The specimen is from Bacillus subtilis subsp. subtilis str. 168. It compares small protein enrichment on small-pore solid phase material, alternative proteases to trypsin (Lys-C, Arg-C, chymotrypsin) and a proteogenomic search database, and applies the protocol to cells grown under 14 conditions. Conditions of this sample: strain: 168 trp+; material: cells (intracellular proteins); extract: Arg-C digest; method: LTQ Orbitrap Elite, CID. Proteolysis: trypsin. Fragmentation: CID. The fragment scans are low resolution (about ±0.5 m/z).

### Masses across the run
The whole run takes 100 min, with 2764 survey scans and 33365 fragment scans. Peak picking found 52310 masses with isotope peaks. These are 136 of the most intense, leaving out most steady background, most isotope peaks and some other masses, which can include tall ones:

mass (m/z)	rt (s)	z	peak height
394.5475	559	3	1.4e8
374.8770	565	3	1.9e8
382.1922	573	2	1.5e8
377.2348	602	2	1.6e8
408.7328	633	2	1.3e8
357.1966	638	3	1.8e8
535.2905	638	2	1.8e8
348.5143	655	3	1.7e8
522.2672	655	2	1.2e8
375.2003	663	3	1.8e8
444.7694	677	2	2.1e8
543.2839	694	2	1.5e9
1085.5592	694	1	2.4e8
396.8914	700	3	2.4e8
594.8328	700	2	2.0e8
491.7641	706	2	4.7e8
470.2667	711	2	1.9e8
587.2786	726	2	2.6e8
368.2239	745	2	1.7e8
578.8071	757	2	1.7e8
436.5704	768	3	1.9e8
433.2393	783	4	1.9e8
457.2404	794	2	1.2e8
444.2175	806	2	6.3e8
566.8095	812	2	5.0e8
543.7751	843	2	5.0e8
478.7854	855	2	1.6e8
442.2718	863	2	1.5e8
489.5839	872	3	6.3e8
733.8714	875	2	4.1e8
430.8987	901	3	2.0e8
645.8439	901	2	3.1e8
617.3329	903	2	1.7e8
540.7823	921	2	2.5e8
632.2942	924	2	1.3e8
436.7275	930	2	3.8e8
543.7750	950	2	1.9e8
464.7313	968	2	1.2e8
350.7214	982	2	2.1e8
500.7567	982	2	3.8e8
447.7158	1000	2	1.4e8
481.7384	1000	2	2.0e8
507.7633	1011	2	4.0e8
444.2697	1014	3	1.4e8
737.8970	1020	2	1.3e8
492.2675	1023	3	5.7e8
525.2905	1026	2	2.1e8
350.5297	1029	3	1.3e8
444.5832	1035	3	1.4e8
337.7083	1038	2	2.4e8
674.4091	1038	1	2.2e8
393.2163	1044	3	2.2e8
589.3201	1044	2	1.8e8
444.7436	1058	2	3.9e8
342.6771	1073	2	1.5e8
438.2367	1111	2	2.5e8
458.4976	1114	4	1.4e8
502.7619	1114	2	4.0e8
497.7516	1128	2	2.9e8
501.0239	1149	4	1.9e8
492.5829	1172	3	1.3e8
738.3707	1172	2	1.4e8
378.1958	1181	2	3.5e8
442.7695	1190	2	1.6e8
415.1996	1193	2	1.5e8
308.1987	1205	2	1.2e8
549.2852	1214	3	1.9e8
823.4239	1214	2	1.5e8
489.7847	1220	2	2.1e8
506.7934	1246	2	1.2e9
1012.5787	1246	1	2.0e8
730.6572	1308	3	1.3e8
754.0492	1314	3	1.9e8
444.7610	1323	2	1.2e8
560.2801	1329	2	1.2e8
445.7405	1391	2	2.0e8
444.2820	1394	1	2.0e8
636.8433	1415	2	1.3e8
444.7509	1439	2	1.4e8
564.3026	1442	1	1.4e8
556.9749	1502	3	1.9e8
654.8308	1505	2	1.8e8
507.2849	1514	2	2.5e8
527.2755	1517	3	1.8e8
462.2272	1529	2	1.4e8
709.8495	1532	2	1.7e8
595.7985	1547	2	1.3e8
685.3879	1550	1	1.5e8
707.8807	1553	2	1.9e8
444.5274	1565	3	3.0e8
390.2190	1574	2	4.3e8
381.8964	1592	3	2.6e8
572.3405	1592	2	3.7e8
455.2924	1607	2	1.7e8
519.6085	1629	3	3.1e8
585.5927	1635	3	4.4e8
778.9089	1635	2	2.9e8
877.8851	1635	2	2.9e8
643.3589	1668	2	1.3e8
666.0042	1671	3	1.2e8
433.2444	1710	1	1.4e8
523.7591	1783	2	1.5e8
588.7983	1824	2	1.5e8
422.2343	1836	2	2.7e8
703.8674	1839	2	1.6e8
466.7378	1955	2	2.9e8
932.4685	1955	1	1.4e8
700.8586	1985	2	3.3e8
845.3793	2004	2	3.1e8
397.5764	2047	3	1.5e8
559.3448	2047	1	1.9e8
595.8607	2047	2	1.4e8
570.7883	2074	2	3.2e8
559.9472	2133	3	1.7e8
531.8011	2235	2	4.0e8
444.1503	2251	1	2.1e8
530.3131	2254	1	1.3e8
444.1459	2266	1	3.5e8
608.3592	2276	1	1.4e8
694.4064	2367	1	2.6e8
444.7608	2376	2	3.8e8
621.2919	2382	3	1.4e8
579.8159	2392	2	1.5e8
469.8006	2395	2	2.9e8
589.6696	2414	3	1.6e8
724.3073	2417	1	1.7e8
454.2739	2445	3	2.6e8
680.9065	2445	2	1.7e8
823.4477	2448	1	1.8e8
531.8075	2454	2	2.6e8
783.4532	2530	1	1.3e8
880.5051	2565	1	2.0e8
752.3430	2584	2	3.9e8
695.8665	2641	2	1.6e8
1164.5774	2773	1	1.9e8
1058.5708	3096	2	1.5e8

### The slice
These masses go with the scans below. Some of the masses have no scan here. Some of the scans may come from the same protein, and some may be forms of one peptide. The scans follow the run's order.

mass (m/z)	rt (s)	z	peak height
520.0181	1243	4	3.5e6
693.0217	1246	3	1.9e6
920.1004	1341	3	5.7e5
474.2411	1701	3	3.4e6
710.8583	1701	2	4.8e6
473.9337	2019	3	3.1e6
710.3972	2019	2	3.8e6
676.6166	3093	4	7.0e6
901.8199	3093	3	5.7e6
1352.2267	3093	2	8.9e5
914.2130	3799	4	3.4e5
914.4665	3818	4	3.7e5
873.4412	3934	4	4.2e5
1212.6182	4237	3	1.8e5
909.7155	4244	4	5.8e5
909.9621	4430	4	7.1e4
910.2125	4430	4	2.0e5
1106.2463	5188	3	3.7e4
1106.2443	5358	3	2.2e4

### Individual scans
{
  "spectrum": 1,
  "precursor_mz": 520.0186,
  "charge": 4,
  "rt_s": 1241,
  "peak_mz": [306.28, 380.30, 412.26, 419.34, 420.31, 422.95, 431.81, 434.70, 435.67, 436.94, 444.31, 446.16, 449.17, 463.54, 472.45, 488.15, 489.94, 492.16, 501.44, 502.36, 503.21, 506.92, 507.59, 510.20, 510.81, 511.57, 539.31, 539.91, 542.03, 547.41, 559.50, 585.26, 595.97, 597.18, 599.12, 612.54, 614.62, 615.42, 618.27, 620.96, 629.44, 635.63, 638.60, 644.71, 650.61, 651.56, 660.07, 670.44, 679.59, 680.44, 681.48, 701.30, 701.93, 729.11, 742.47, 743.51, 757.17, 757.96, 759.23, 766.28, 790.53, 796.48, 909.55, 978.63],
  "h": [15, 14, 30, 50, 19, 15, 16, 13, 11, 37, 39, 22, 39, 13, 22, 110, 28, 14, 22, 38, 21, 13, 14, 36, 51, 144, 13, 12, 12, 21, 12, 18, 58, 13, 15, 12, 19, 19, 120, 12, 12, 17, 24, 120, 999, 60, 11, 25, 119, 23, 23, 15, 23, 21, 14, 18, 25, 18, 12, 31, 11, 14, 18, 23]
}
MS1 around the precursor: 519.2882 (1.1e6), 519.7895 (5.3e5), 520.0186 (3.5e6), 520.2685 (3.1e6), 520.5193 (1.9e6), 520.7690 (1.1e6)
Possible sequences:
1. KPGMSRDDLVSTNEKIMR (confidence 99%)
Peak labels: 419.34 -> y3; 420.31 -> y3 13C; 444.31 -> b8++; 489.94 -> y8++; 547.41 -> y4; 595.97 -> y10++; 618.27 -> y16+++; 650.61 -> y17+++; 978.63 -> y8

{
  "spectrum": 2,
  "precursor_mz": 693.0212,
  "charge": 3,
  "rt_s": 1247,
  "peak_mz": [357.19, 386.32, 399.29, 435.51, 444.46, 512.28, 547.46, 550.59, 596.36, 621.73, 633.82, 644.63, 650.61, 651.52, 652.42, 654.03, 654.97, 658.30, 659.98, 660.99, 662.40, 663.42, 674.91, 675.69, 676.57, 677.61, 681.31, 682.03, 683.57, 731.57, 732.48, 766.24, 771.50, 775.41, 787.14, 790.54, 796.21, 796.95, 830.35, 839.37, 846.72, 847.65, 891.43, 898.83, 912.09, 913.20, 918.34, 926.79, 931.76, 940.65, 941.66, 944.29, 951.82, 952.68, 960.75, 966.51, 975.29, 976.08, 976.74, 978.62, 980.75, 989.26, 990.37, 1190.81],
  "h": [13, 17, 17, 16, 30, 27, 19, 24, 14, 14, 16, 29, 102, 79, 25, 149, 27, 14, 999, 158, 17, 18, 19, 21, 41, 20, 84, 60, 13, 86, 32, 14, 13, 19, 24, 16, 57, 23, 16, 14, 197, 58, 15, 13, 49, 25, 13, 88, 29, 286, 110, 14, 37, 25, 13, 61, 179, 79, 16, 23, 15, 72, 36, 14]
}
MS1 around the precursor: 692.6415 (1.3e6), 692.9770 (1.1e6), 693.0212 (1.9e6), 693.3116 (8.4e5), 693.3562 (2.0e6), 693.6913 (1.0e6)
Possible sequences: no peptide assigned

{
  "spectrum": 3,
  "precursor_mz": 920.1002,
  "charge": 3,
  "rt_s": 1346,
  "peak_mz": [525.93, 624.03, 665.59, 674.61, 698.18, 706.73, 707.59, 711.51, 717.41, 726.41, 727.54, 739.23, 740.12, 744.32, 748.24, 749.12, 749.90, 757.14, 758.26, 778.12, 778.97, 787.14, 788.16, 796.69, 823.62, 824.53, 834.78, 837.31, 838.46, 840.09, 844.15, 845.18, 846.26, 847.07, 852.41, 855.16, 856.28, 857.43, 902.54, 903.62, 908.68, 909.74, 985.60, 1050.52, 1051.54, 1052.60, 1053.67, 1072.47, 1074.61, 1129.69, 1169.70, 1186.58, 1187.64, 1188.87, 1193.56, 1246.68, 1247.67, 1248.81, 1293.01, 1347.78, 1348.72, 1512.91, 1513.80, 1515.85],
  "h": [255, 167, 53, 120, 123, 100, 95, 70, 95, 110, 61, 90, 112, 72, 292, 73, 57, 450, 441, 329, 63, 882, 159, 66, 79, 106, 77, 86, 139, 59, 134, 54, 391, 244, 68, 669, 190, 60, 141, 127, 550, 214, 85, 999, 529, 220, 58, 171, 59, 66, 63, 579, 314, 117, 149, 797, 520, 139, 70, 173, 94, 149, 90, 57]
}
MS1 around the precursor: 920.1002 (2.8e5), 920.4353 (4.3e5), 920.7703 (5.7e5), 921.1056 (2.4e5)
Possible sequences:
1. MNQQNQKISNPQTPVPTTSEMNDR (confidence 90%)
Peak labels: 525.93 -> y9++; 624.03 -> y11++; 665.59 -> y12-H2O++; 674.61 -> y12++; 706.73 -> b12++; 726.41 -> b6-H2O; 727.54 -> b6-H2O 13C; 744.32 -> b6; 757.14 -> b13++; 778.12 -> y14-H2O++; 787.14 -> y14++; 796.69 -> b14-H2O++; 844.15 -> y15++; 846.26 -> b15-H2O++; 852.41 -> y7; 855.16 -> b15++; 985.60 -> b8; 1050.52 -> y9; 1051.54 -> y9 13C; 1072.47 -> b9 or y19++; 1186.58 -> b10; 1187.64 -> b10 13C; 1193.56 -> y21++; 1246.68 -> y11; 1247.67 -> y11 13C; 1293.01 -> b23++; 1347.78 -> y12; 1348.72 -> y12 13C; 1512.91 -> b13; 1513.80 -> b13 13C

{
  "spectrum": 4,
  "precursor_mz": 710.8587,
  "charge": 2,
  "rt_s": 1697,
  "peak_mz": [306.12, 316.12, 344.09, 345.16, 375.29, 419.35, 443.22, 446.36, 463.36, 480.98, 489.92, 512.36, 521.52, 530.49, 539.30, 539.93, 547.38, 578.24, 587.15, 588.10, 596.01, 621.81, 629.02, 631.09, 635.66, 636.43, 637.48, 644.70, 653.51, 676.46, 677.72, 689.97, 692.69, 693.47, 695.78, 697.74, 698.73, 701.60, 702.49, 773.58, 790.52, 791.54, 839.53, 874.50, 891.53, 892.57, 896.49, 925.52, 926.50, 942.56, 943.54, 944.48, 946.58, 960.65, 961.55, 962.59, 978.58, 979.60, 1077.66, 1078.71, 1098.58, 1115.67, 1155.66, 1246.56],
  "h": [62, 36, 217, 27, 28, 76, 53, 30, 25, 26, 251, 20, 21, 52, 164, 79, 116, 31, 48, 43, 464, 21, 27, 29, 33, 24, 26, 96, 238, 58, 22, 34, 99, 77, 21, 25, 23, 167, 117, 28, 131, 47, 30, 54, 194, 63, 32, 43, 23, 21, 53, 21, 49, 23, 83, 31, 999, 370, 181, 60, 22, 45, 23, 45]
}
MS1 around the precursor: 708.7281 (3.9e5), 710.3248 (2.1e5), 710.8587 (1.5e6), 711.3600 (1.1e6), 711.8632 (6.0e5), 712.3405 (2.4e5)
Compared with scan 1, the neutral mass is about 656.34 Da lighter. Recurring here: that scan's y3, y4, y8, y8++ and y10++.
Possible sequences:
1. DDLVSTNEKIMR (confidence 99%)
Peak labels: 306.12 -> y2; 344.09 -> b3; 419.35 -> y3; 443.22 -> b4; 446.36 -> y7++; 489.92 -> y8++; 512.36 -> b5-H2O; 539.30 -> y9++; 547.38 -> y4; 596.01 -> y10++; 644.70 -> y11-H2O++; 653.51 -> y11++; 676.46 -> y5; 790.52 -> y6; 791.54 -> y6 13C; 891.53 -> y7; 892.57 -> y7 13C; 960.65 -> y8-H2O; 961.55 -> y8-NH3; 962.59 -> y8-NH3 13C; 978.58 -> y8; 979.60 -> y8 13C; 1077.66 -> y9; 1078.71 -> y9 13C; 1098.58 -> b10-NH3; 1115.67 -> b10

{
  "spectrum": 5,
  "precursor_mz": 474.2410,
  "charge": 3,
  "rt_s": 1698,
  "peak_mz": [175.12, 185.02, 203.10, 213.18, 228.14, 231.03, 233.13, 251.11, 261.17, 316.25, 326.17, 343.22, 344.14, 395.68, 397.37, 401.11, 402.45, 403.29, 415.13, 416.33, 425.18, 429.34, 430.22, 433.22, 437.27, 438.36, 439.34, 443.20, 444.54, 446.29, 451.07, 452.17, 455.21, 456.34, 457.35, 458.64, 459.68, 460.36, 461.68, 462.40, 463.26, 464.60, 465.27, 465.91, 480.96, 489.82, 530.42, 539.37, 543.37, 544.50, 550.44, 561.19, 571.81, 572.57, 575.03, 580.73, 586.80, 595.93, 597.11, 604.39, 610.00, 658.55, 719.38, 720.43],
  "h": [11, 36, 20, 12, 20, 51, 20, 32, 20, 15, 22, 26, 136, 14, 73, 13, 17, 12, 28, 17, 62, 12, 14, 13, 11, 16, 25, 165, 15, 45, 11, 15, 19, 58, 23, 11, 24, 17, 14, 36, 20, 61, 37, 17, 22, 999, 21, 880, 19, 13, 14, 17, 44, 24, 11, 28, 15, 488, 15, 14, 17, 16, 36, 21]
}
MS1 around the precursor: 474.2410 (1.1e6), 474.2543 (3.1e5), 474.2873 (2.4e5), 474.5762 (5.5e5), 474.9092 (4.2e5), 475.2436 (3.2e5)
The same neutral mass as scan 4, at another charge and at about the same time. The peaks in common include that scan's b3, b4, y7++, y8++, y9++ and y10++.
Possible sequences:
1. DDLVSTNEKIMR (confidence 99%)
Peak labels: 203.10 -> a2; 231.03 -> b2; 326.17 -> b3-H2O; 344.14 -> b3; 425.18 -> b4-H2O; 443.20 -> b4; 446.29 -> y7++; 489.82 -> y8++; 539.37 -> y9++; 595.93 -> y10++

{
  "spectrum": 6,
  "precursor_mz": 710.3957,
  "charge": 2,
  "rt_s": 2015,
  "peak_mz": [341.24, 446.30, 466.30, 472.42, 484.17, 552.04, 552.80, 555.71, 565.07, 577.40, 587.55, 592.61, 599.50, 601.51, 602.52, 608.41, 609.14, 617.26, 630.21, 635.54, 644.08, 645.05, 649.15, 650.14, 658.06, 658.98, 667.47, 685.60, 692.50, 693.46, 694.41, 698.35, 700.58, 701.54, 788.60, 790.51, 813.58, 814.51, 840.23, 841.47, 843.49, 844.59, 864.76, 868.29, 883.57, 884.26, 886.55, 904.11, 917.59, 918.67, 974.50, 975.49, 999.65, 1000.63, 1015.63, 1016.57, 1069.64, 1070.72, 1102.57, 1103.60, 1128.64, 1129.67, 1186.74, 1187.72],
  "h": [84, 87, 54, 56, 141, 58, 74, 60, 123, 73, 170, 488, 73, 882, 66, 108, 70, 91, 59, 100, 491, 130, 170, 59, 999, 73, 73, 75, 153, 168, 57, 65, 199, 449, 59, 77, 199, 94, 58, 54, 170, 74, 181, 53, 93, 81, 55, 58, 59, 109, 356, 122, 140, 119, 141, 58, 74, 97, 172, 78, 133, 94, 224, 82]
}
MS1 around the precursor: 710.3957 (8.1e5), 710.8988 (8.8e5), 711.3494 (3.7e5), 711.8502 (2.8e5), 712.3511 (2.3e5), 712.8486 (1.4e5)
Possible sequences:
1. SVESVKNVMKVLS (confidence 99%)
Peak labels: 446.30 -> y4; 484.17 -> b5-H2O; 552.80 -> y10++; 577.40 -> y5; 601.51 -> b11++; 617.26 -> y11++; 630.21 -> b6; 658.06 -> b12++ or y12-H2O++; 701.54 -> prec-H2O++; 790.51 -> y7; 843.49 -> b8; 844.59 -> b8 13C; 918.67 -> y8; 974.50 -> b9; 975.49 -> b9 13C; 999.65 -> y9-H2O; 1102.57 -> b10; 1103.60 -> b10 13C

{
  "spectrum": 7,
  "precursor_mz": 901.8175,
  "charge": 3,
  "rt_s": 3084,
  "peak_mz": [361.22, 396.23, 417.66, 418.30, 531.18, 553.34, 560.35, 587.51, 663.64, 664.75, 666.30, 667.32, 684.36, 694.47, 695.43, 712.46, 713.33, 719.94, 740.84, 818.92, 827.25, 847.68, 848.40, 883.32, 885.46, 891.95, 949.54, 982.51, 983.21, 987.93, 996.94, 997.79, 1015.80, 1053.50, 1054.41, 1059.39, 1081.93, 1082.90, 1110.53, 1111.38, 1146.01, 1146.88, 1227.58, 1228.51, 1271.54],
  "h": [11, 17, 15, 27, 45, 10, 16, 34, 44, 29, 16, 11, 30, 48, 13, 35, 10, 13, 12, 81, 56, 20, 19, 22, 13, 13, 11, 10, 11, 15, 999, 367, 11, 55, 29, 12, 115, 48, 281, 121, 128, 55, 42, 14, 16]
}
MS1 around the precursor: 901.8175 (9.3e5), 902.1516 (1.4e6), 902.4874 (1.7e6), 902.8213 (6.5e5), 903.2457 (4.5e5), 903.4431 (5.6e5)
Possible sequences:
1. YSYAGGIPLETLIPKERIDAIVER (confidence 99%)
Peak labels: 587.51 -> y5; 663.64 -> y11++; 694.47 -> b7-H2O; 695.43 -> b7-H2O 13C; 712.46 -> b7; 713.33 -> b7 13C; 818.92 -> y22+++ or y14-NH3++; 827.25 -> y14++; 847.68 -> y23+++; 996.94 -> y17++; 1053.50 -> y18++; 1081.93 -> y19++; 1110.53 -> y20++; 1146.01 -> y21++; 1227.58 -> y22++

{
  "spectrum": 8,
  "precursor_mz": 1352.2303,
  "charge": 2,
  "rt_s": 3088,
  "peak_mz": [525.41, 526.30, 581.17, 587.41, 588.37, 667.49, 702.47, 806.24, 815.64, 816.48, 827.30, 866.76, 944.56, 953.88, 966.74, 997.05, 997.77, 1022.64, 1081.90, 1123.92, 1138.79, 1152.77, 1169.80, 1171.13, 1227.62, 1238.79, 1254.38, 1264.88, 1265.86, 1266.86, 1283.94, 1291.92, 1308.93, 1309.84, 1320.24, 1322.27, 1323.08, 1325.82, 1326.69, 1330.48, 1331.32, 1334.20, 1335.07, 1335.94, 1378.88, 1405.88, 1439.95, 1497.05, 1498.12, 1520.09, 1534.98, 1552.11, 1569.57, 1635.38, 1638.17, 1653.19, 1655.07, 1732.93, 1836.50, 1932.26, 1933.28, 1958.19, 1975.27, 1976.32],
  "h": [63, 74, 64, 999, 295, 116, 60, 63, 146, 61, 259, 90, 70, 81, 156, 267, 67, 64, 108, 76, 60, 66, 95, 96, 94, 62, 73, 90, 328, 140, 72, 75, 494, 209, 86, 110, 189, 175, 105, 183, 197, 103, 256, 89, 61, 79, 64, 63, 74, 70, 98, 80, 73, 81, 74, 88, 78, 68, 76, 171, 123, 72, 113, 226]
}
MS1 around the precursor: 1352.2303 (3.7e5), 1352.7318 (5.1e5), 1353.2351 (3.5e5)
The same neutral mass as scan 7, at another charge and at about the same time. Shared peaks include that scan's y5, y14++, y17++, y19++ and y22++.
Possible sequences:
1. YSYAGGIPLETLIPKERIDAIVER (confidence 99%)
Peak labels: 581.17 -> b6-H2O; 587.41 -> y5; 588.37 -> y5 13C; 702.47 -> y6; 815.64 -> y7; 816.48 -> y7 13C; 827.30 -> y14++; 997.05 -> y17++; 1081.90 -> y19++; 1152.77 -> b11; 1227.62 -> y22++; 1265.86 -> b12; 1266.86 -> b12 13C; 1308.93 -> y11-NH3; 1309.84 -> y11-NH3 13C; 1325.82 -> y11; 1326.69 -> y11 13C; 1378.88 -> b13; 1534.98 -> y13-NH3; 1552.11 -> y13; 1653.19 -> y14; 1732.93 -> b16; 1975.27 -> y17-NH3

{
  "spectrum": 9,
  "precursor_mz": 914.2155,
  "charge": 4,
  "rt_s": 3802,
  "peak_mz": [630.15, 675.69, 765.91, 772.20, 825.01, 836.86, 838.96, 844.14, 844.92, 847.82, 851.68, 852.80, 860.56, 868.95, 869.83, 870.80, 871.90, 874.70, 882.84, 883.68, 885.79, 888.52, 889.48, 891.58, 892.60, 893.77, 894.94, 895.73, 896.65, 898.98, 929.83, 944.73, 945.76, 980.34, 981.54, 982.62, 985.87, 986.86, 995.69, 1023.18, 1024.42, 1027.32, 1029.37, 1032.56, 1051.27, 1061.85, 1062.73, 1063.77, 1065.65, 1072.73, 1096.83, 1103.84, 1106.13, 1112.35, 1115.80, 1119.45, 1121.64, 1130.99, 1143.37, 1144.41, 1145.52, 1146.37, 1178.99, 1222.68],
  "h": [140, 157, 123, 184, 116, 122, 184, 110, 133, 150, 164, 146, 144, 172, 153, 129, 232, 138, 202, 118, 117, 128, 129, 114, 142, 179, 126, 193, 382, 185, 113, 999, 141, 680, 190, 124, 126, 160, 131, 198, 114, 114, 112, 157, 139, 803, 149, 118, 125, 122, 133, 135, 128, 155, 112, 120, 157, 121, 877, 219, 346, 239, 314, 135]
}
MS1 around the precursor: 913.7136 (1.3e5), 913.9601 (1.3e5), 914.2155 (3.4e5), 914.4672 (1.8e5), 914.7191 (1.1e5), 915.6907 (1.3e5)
Possible sequences:
1. KGGGEIVNLLGN[+0.9840]GSAYYAPAASLTEM[+15.9949]VEAILKDQR selected as M+1 (confidence 40%)
2. KGGGEIVNLLGNGSAYYAPAASLTEM[+15.9949]VEAILKDQR selected as M+2 (confidence 20%)
3. KGGGEIVNLLGNGSAYYAPAASLTEM[+15.9949]VEAILKDQ[+0.9840]R selected as M+1 (confidence 20%)
4. KGGGEIVN[+0.9840]LLGNGSAYYAPAASLTEM[+15.9949]VEAILKDQR selected as M+1 (confidence 5%)
Either deamidation, or the instrument picked a heavier isotope.
Peak labels, taking the likeliest candidate: 847.82 -> b17++; 944.73 -> y17++; 980.34 -> y18++; 1061.85 -> y19++; 1143.37 -> y20++; 1178.99 -> y21++

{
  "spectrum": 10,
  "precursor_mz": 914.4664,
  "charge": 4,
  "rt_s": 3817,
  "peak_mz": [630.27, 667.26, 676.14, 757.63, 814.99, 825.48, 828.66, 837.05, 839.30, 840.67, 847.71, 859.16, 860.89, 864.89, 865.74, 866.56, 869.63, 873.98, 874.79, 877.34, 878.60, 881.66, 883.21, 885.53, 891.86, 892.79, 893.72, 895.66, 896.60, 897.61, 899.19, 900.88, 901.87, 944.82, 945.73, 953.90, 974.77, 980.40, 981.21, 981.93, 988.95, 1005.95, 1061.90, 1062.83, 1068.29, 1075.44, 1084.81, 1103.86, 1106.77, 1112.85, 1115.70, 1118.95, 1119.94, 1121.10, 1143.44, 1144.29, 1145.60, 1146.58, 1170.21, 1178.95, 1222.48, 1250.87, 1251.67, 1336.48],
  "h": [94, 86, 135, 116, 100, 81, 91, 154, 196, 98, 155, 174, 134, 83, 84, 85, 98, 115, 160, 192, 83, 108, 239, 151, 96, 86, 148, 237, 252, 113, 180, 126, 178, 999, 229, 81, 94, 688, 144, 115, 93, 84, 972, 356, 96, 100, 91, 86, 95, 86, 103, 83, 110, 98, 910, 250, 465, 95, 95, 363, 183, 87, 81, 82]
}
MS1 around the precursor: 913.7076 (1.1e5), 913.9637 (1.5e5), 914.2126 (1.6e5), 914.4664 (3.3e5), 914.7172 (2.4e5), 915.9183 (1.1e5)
Possible sequences:
1. KGGGEIVNLLGNGSAYYAPAASLTEM[+15.9949]VEAILKDQ[+0.9840]R selected as M+2 (confidence 70%)
Peak labels: 847.71 -> b17++; 883.21 -> b18++; 944.82 -> y17++; 980.40 -> y18++; 1061.90 -> y19++; 1143.44 -> y20++; 1178.95 -> y21++

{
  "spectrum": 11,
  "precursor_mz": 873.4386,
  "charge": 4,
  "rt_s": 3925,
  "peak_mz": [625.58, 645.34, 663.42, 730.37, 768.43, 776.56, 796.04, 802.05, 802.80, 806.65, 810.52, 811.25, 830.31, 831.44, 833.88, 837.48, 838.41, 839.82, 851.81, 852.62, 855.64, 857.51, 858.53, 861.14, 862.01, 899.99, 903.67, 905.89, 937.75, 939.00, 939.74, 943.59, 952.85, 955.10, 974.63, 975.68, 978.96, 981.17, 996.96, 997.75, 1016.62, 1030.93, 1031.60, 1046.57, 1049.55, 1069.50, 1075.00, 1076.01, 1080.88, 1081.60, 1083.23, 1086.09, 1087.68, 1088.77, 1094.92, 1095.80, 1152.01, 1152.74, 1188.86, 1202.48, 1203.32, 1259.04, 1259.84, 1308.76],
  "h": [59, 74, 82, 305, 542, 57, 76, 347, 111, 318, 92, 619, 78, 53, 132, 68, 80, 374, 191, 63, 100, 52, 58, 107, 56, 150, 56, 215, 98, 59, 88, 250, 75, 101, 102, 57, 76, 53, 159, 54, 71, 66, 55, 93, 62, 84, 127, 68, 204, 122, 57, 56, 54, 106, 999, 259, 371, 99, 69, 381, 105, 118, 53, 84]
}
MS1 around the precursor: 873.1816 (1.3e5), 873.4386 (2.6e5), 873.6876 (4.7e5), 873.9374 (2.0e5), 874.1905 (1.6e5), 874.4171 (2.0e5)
Possible sequences:
1. YSPDSIIVVLTNPVDAMTYAVYKESGFPKER[+0.9840] (confidence 20%)
2. YSPDSIIVVLTN[+0.9840]PVDAMTYAVYKESGFPKER (confidence 15%)
Same sequence; the site is what is uncertain.
Peak labels, taking the likeliest candidate: 645.34 -> b6-H2O; 663.42 -> b6; 730.37 -> y19+++; 768.43 -> y20+++; 776.56 -> b7; 802.05 -> y21+++; 838.41 -> y14++; 839.82 -> y22+++; 857.51 -> b8-H2O; 905.89 -> y24+++; 939.74 -> y16++; 943.59 -> y25+++; 974.63 -> b9; 975.68 -> b9 13C; 996.96 -> y17++; 1046.57 -> y18++; 1069.50 -> b10-H2O; 1087.68 -> b10; 1094.92 -> y19++; 1152.01 -> y20++; 1202.48 -> y21++; 1259.04 -> y22++; 1308.76 -> y23++

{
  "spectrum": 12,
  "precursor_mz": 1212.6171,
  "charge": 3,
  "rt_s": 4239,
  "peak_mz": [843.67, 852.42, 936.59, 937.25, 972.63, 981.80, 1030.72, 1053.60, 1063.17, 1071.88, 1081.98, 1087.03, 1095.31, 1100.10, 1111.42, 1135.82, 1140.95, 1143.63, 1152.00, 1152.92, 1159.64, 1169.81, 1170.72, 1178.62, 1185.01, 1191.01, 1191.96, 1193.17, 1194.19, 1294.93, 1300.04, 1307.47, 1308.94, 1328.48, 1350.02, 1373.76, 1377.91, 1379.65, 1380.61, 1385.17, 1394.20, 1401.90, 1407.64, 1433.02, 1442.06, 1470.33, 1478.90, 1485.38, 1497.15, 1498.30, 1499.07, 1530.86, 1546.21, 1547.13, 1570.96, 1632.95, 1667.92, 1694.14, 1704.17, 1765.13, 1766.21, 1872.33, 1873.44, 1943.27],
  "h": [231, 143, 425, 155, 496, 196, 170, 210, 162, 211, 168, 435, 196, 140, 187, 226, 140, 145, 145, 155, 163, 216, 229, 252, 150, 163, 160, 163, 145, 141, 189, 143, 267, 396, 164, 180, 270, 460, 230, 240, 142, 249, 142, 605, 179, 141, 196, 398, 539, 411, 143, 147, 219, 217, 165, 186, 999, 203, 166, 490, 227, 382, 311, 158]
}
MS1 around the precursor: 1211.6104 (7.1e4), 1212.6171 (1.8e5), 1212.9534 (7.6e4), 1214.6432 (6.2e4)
Possible sequences:
1. KGGGEIVNLLGNGSAYYAPAASLTEMVEAILKDQR (confidence 90%)
Peak labels: 843.67 -> y7; 936.59 -> y17++; 981.80 -> b10; 1071.88 -> y9; 1152.92 -> b12; 1300.04 -> y24++; 1328.48 -> y25++; 1350.02 -> b15-H2O; 1385.17 -> y26++; 1433.02 -> y12 or b29++; 1530.86 -> b16; 1546.21 -> b31++ or y13; 1632.95 -> y14; 1694.14 -> b17; 1704.17 -> y15; 1765.13 -> b18; 1766.21 -> b18 13C; 1872.33 -> y17; 1873.44 -> y17 13C; 1943.27 -> y18

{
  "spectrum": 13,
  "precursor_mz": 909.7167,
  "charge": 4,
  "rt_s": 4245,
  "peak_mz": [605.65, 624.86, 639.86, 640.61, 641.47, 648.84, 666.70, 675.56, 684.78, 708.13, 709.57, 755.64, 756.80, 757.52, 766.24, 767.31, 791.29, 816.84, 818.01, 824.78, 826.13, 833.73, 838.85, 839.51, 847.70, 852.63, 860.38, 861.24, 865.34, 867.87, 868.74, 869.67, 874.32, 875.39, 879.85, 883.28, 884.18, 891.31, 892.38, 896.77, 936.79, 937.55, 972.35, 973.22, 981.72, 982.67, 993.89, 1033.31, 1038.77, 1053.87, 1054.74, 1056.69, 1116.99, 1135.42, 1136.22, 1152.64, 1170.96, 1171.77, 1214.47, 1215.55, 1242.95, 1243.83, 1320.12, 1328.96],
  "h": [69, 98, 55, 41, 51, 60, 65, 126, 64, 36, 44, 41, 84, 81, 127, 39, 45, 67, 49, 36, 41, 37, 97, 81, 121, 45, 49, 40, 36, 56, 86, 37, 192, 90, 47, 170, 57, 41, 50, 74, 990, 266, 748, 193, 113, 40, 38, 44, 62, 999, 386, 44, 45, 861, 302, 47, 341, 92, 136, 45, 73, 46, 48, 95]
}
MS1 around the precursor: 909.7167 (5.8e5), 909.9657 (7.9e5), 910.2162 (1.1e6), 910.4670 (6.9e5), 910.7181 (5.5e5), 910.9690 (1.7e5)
The same neutral mass as scan 12, in a different charge state and at about the same time. The peaks in common include that scan's b10, b12 and y17++.
Possible sequences:
1. KGGGEIVNLLGNGSAYYAPAASLTEMVEAILKDQR (confidence 90%)
Peak labels: 624.86 -> y17+++; 766.24 -> b16++; 847.70 -> b17++; 868.74 -> b9; 869.67 -> b9 13C; 874.32 -> b18-H2O++; 883.28 -> b18++; 936.79 -> y17++; 972.35 -> y18++; 981.72 -> b10; 982.67 -> b10 13C; 1038.77 -> b11; 1053.87 -> y19++; 1135.42 -> y20++; 1152.64 -> b12; 1170.96 -> y21++; 1214.47 -> y22++; 1242.95 -> y23++

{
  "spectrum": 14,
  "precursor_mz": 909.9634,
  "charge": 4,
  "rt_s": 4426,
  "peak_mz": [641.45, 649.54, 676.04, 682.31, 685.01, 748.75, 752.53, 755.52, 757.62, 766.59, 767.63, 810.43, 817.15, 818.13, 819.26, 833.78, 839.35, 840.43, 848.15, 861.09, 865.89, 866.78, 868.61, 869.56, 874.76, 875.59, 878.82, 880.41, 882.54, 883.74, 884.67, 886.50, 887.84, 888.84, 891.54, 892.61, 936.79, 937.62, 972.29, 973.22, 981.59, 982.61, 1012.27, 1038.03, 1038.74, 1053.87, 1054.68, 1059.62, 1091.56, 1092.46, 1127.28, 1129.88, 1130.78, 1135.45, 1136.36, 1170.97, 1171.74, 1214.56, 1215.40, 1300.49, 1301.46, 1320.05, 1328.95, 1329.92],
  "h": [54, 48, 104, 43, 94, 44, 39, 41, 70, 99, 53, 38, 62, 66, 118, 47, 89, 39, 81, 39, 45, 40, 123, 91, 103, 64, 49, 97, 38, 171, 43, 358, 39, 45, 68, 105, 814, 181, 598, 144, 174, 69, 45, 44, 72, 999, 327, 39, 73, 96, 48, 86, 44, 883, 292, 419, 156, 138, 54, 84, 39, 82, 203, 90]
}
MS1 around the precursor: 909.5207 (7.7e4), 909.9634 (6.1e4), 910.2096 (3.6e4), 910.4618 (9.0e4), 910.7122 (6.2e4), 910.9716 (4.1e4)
Possible sequences:
1. KGGGEIVNLLGN[+0.9840]GSAYYAPAASLTEMVEAILKDQR (confidence 45%)
2. KGGGEIVNLLGNGSAYYAPAASLTEMVEAILKDQ[+0.9840]R (confidence 15%)
Same sequence; the site is what is uncertain.
Peak labels, taking the likeliest candidate: 685.01 -> b15++; 766.59 -> b16++; 848.15 -> b17++; 868.61 -> b9; 883.74 -> b18++; 886.50 -> y25+++; 936.79 -> y17++; 972.29 -> y18++; 981.59 -> b10; 982.61 -> b10 13C; 1038.74 -> b11; 1053.87 -> y19++; 1135.45 -> y20++; 1170.97 -> y21++; 1214.56 -> y22++; 1300.49 -> y24++; 1328.95 -> y25++

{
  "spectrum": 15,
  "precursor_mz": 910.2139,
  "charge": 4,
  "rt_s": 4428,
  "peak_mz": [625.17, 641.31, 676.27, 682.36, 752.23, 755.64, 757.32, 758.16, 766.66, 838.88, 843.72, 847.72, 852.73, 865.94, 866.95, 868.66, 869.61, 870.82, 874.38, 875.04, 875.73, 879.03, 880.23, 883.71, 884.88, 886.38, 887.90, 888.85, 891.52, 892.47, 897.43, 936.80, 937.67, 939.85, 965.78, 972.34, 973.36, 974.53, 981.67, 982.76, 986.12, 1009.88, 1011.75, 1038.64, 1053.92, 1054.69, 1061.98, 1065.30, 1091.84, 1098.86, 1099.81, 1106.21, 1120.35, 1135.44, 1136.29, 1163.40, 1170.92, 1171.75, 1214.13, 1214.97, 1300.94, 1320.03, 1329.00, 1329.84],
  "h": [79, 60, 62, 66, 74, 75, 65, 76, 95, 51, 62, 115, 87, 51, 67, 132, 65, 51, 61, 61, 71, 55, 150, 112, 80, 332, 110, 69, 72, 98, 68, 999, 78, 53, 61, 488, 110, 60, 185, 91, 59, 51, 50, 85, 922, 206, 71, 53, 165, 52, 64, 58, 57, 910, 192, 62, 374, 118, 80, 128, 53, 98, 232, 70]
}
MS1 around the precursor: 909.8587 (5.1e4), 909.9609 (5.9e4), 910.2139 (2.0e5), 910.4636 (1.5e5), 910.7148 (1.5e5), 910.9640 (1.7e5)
Possible sequences:
1. KGGGEIVNLLGN[+0.9840]GSAYYAPAASLTEMVEAILKDQR selected as M+1 (confidence 50%)
2. KGGGEIVNLLGN[+0.9840]GSAYYAPAASLTEMVEAILKDQ[+0.9840]R (confidence 30%)
Either deamidation, or the instrument picked a heavier isotope.
Peak labels, taking the likeliest candidate: 766.66 -> b16++; 852.73 -> y15++; 868.66 -> b9; 869.61 -> b9 13C; 883.71 -> b18++; 886.38 -> y25+++; 936.80 -> y17++; 972.34 -> y18++; 981.67 -> b10; 982.76 -> b10 13C; 1038.64 -> b11; 1053.92 -> y19++; 1135.44 -> y20++; 1170.92 -> y21++; 1214.13 -> y22++; 1329.00 -> y25++

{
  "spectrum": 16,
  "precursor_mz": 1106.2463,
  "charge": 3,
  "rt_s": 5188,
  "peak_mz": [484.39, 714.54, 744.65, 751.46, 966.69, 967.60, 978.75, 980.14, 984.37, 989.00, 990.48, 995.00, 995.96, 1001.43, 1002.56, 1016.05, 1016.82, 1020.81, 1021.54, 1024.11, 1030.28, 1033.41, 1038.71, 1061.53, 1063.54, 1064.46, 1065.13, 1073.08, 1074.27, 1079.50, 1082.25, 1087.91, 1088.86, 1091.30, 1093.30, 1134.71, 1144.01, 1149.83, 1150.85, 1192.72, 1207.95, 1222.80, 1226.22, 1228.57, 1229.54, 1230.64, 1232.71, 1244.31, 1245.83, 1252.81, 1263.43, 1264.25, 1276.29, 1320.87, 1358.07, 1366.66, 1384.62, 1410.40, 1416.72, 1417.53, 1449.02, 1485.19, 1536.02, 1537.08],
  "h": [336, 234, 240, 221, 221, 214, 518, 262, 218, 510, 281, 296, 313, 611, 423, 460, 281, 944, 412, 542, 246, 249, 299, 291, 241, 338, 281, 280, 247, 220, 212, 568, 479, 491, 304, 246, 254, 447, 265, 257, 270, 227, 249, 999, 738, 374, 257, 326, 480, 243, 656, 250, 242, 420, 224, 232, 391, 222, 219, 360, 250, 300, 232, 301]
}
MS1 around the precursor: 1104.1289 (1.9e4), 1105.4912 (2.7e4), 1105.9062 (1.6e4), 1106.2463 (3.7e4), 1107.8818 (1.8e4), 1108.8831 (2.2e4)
Possible sequences:
1. TFVAEELN[+0.9840]LSVKDVTGFVLGGHGDDMVPLVR selected as M+1 (confidence 55%)
2. TFVAEELNLSVKDVTGFVLGGHGDDMVPLVR selected as M+2 (confidence 25%)
Either deamidation, or the instrument picked a heavier isotope.
Peak labels, taking the likeliest candidate: 484.39 -> y4; 714.54 -> y6; 966.69 -> y27+++; 990.48 -> y28+++ or a9; 1001.43 -> y9; 1002.56 -> y9 13C; 1061.53 -> b20++; 1149.83 -> y22++; 1244.31 -> b24++; 1252.81 -> y12; 1263.43 -> y24++; 1384.62 -> y26++; 1416.72 -> b27++; 1485.19 -> y28++

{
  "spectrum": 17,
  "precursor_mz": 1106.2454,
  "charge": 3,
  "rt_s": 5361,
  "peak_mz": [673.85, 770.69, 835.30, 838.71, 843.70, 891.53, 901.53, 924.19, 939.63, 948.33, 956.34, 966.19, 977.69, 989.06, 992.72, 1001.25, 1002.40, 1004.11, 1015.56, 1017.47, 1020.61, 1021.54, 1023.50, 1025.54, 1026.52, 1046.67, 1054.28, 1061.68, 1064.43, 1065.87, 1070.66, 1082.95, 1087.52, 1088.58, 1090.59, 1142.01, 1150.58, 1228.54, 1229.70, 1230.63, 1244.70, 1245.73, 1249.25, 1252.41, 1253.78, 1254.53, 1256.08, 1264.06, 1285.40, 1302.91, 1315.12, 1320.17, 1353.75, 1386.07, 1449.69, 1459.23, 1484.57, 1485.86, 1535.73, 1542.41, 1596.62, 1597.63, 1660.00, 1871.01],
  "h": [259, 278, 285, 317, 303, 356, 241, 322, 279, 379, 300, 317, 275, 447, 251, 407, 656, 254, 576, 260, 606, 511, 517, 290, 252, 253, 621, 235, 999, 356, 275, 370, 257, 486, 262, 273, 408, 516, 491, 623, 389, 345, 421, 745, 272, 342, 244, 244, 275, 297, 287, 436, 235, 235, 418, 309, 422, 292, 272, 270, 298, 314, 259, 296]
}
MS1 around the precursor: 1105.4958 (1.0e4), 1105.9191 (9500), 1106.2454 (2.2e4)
Possible sequences:
1. TFVAEELN[+0.9840]LSVKDVTGFVLGGHGDDMVPLVR selected as M+1 (confidence 20%)
2. TFVAEELNLSVKDVTGFVLGGHGDDMVPLVR selected as M+2 (confidence 20%)
Either deamidation, or the instrument picked a heavier isotope.
Peak labels, taking the likeliest candidate: 835.30 -> y16++; 992.72 -> y19++; 1023.50 -> y29+++ or b19-H2O++; 1087.52 -> b10-H2O; 1252.41 -> y12; 1264.06 -> y24++; 1320.17 -> y25++; 1449.69 -> y27++; 1484.57 -> y28++

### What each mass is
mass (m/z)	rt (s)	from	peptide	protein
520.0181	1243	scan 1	KPGMSRDDLVSTNEKIMR	mdh
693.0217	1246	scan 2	no label	-
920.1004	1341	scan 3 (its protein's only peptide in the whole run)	MNQQNQKISNPQTPVPTTSEMNDR	yusN (rests on one peptide)
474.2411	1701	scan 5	DDLVSTNEKIMR	mdh
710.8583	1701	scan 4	DDLVSTNEKIMR	mdh
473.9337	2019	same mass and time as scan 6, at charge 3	SVESVKNVMKVLS	mdh
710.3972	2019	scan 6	SVESVKNVMKVLS	mdh
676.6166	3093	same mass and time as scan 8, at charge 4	YSYAGGIPLETLIPKERIDAIVER	mdh
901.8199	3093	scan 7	YSYAGGIPLETLIPKERIDAIVER	mdh
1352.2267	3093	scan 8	YSYAGGIPLETLIPKERIDAIVER	mdh
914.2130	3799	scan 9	KGGGEIVNLLGN[+0.9840]GSAYYAPAASLTEM[+15.9949]VEAILKDQR selected as M+1 (uncertain)	mdh
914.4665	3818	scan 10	KGGGEIVNLLGNGSAYYAPAASLTEM[+15.9949]VEAILKDQ[+0.9840]R selected as M+2 (uncertain)	mdh, if the peptide is right
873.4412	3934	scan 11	YSPDSIIVVLTNPVDAMTYAVYKESGFPKER[+0.9840] (only a guess)	mdh, if the peptide is right
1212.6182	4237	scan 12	KGGGEIVNLLGNGSAYYAPAASLTEMVEAILKDQR	mdh
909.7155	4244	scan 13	KGGGEIVNLLGNGSAYYAPAASLTEMVEAILKDQR	mdh
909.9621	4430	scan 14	KGGGEIVNLLGN[+0.9840]GSAYYAPAASLTEMVEAILKDQR (only a guess)	mdh, if the peptide is right
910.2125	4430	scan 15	KGGGEIVNLLGN[+0.9840]GSAYYAPAASLTEMVEAILKDQR selected as M+1 (uncertain)	mdh, if the peptide is right
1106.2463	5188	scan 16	TFVAEELN[+0.9840]LSVKDVTGFVLGGHGDDMVPLVR selected as M+1 (uncertain)	mdh
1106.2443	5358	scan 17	TFVAEELN[+0.9840]LSVKDVTGFVLGGHGDDMVPLVR selected as M+1 (only a guess)	mdh, if the peptide is right

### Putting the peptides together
- Scans 1, 4, 5, 6, 7, 8, 9, 12, 13 and 16: 6 peptides of Malate dehydrogenase (mdh, P49814). These scans cover residues 88-105, 159-213, 216-250 and 300-312 of its 312 residues. Scans 10, 11, 14, 15 and 17 may belong here too.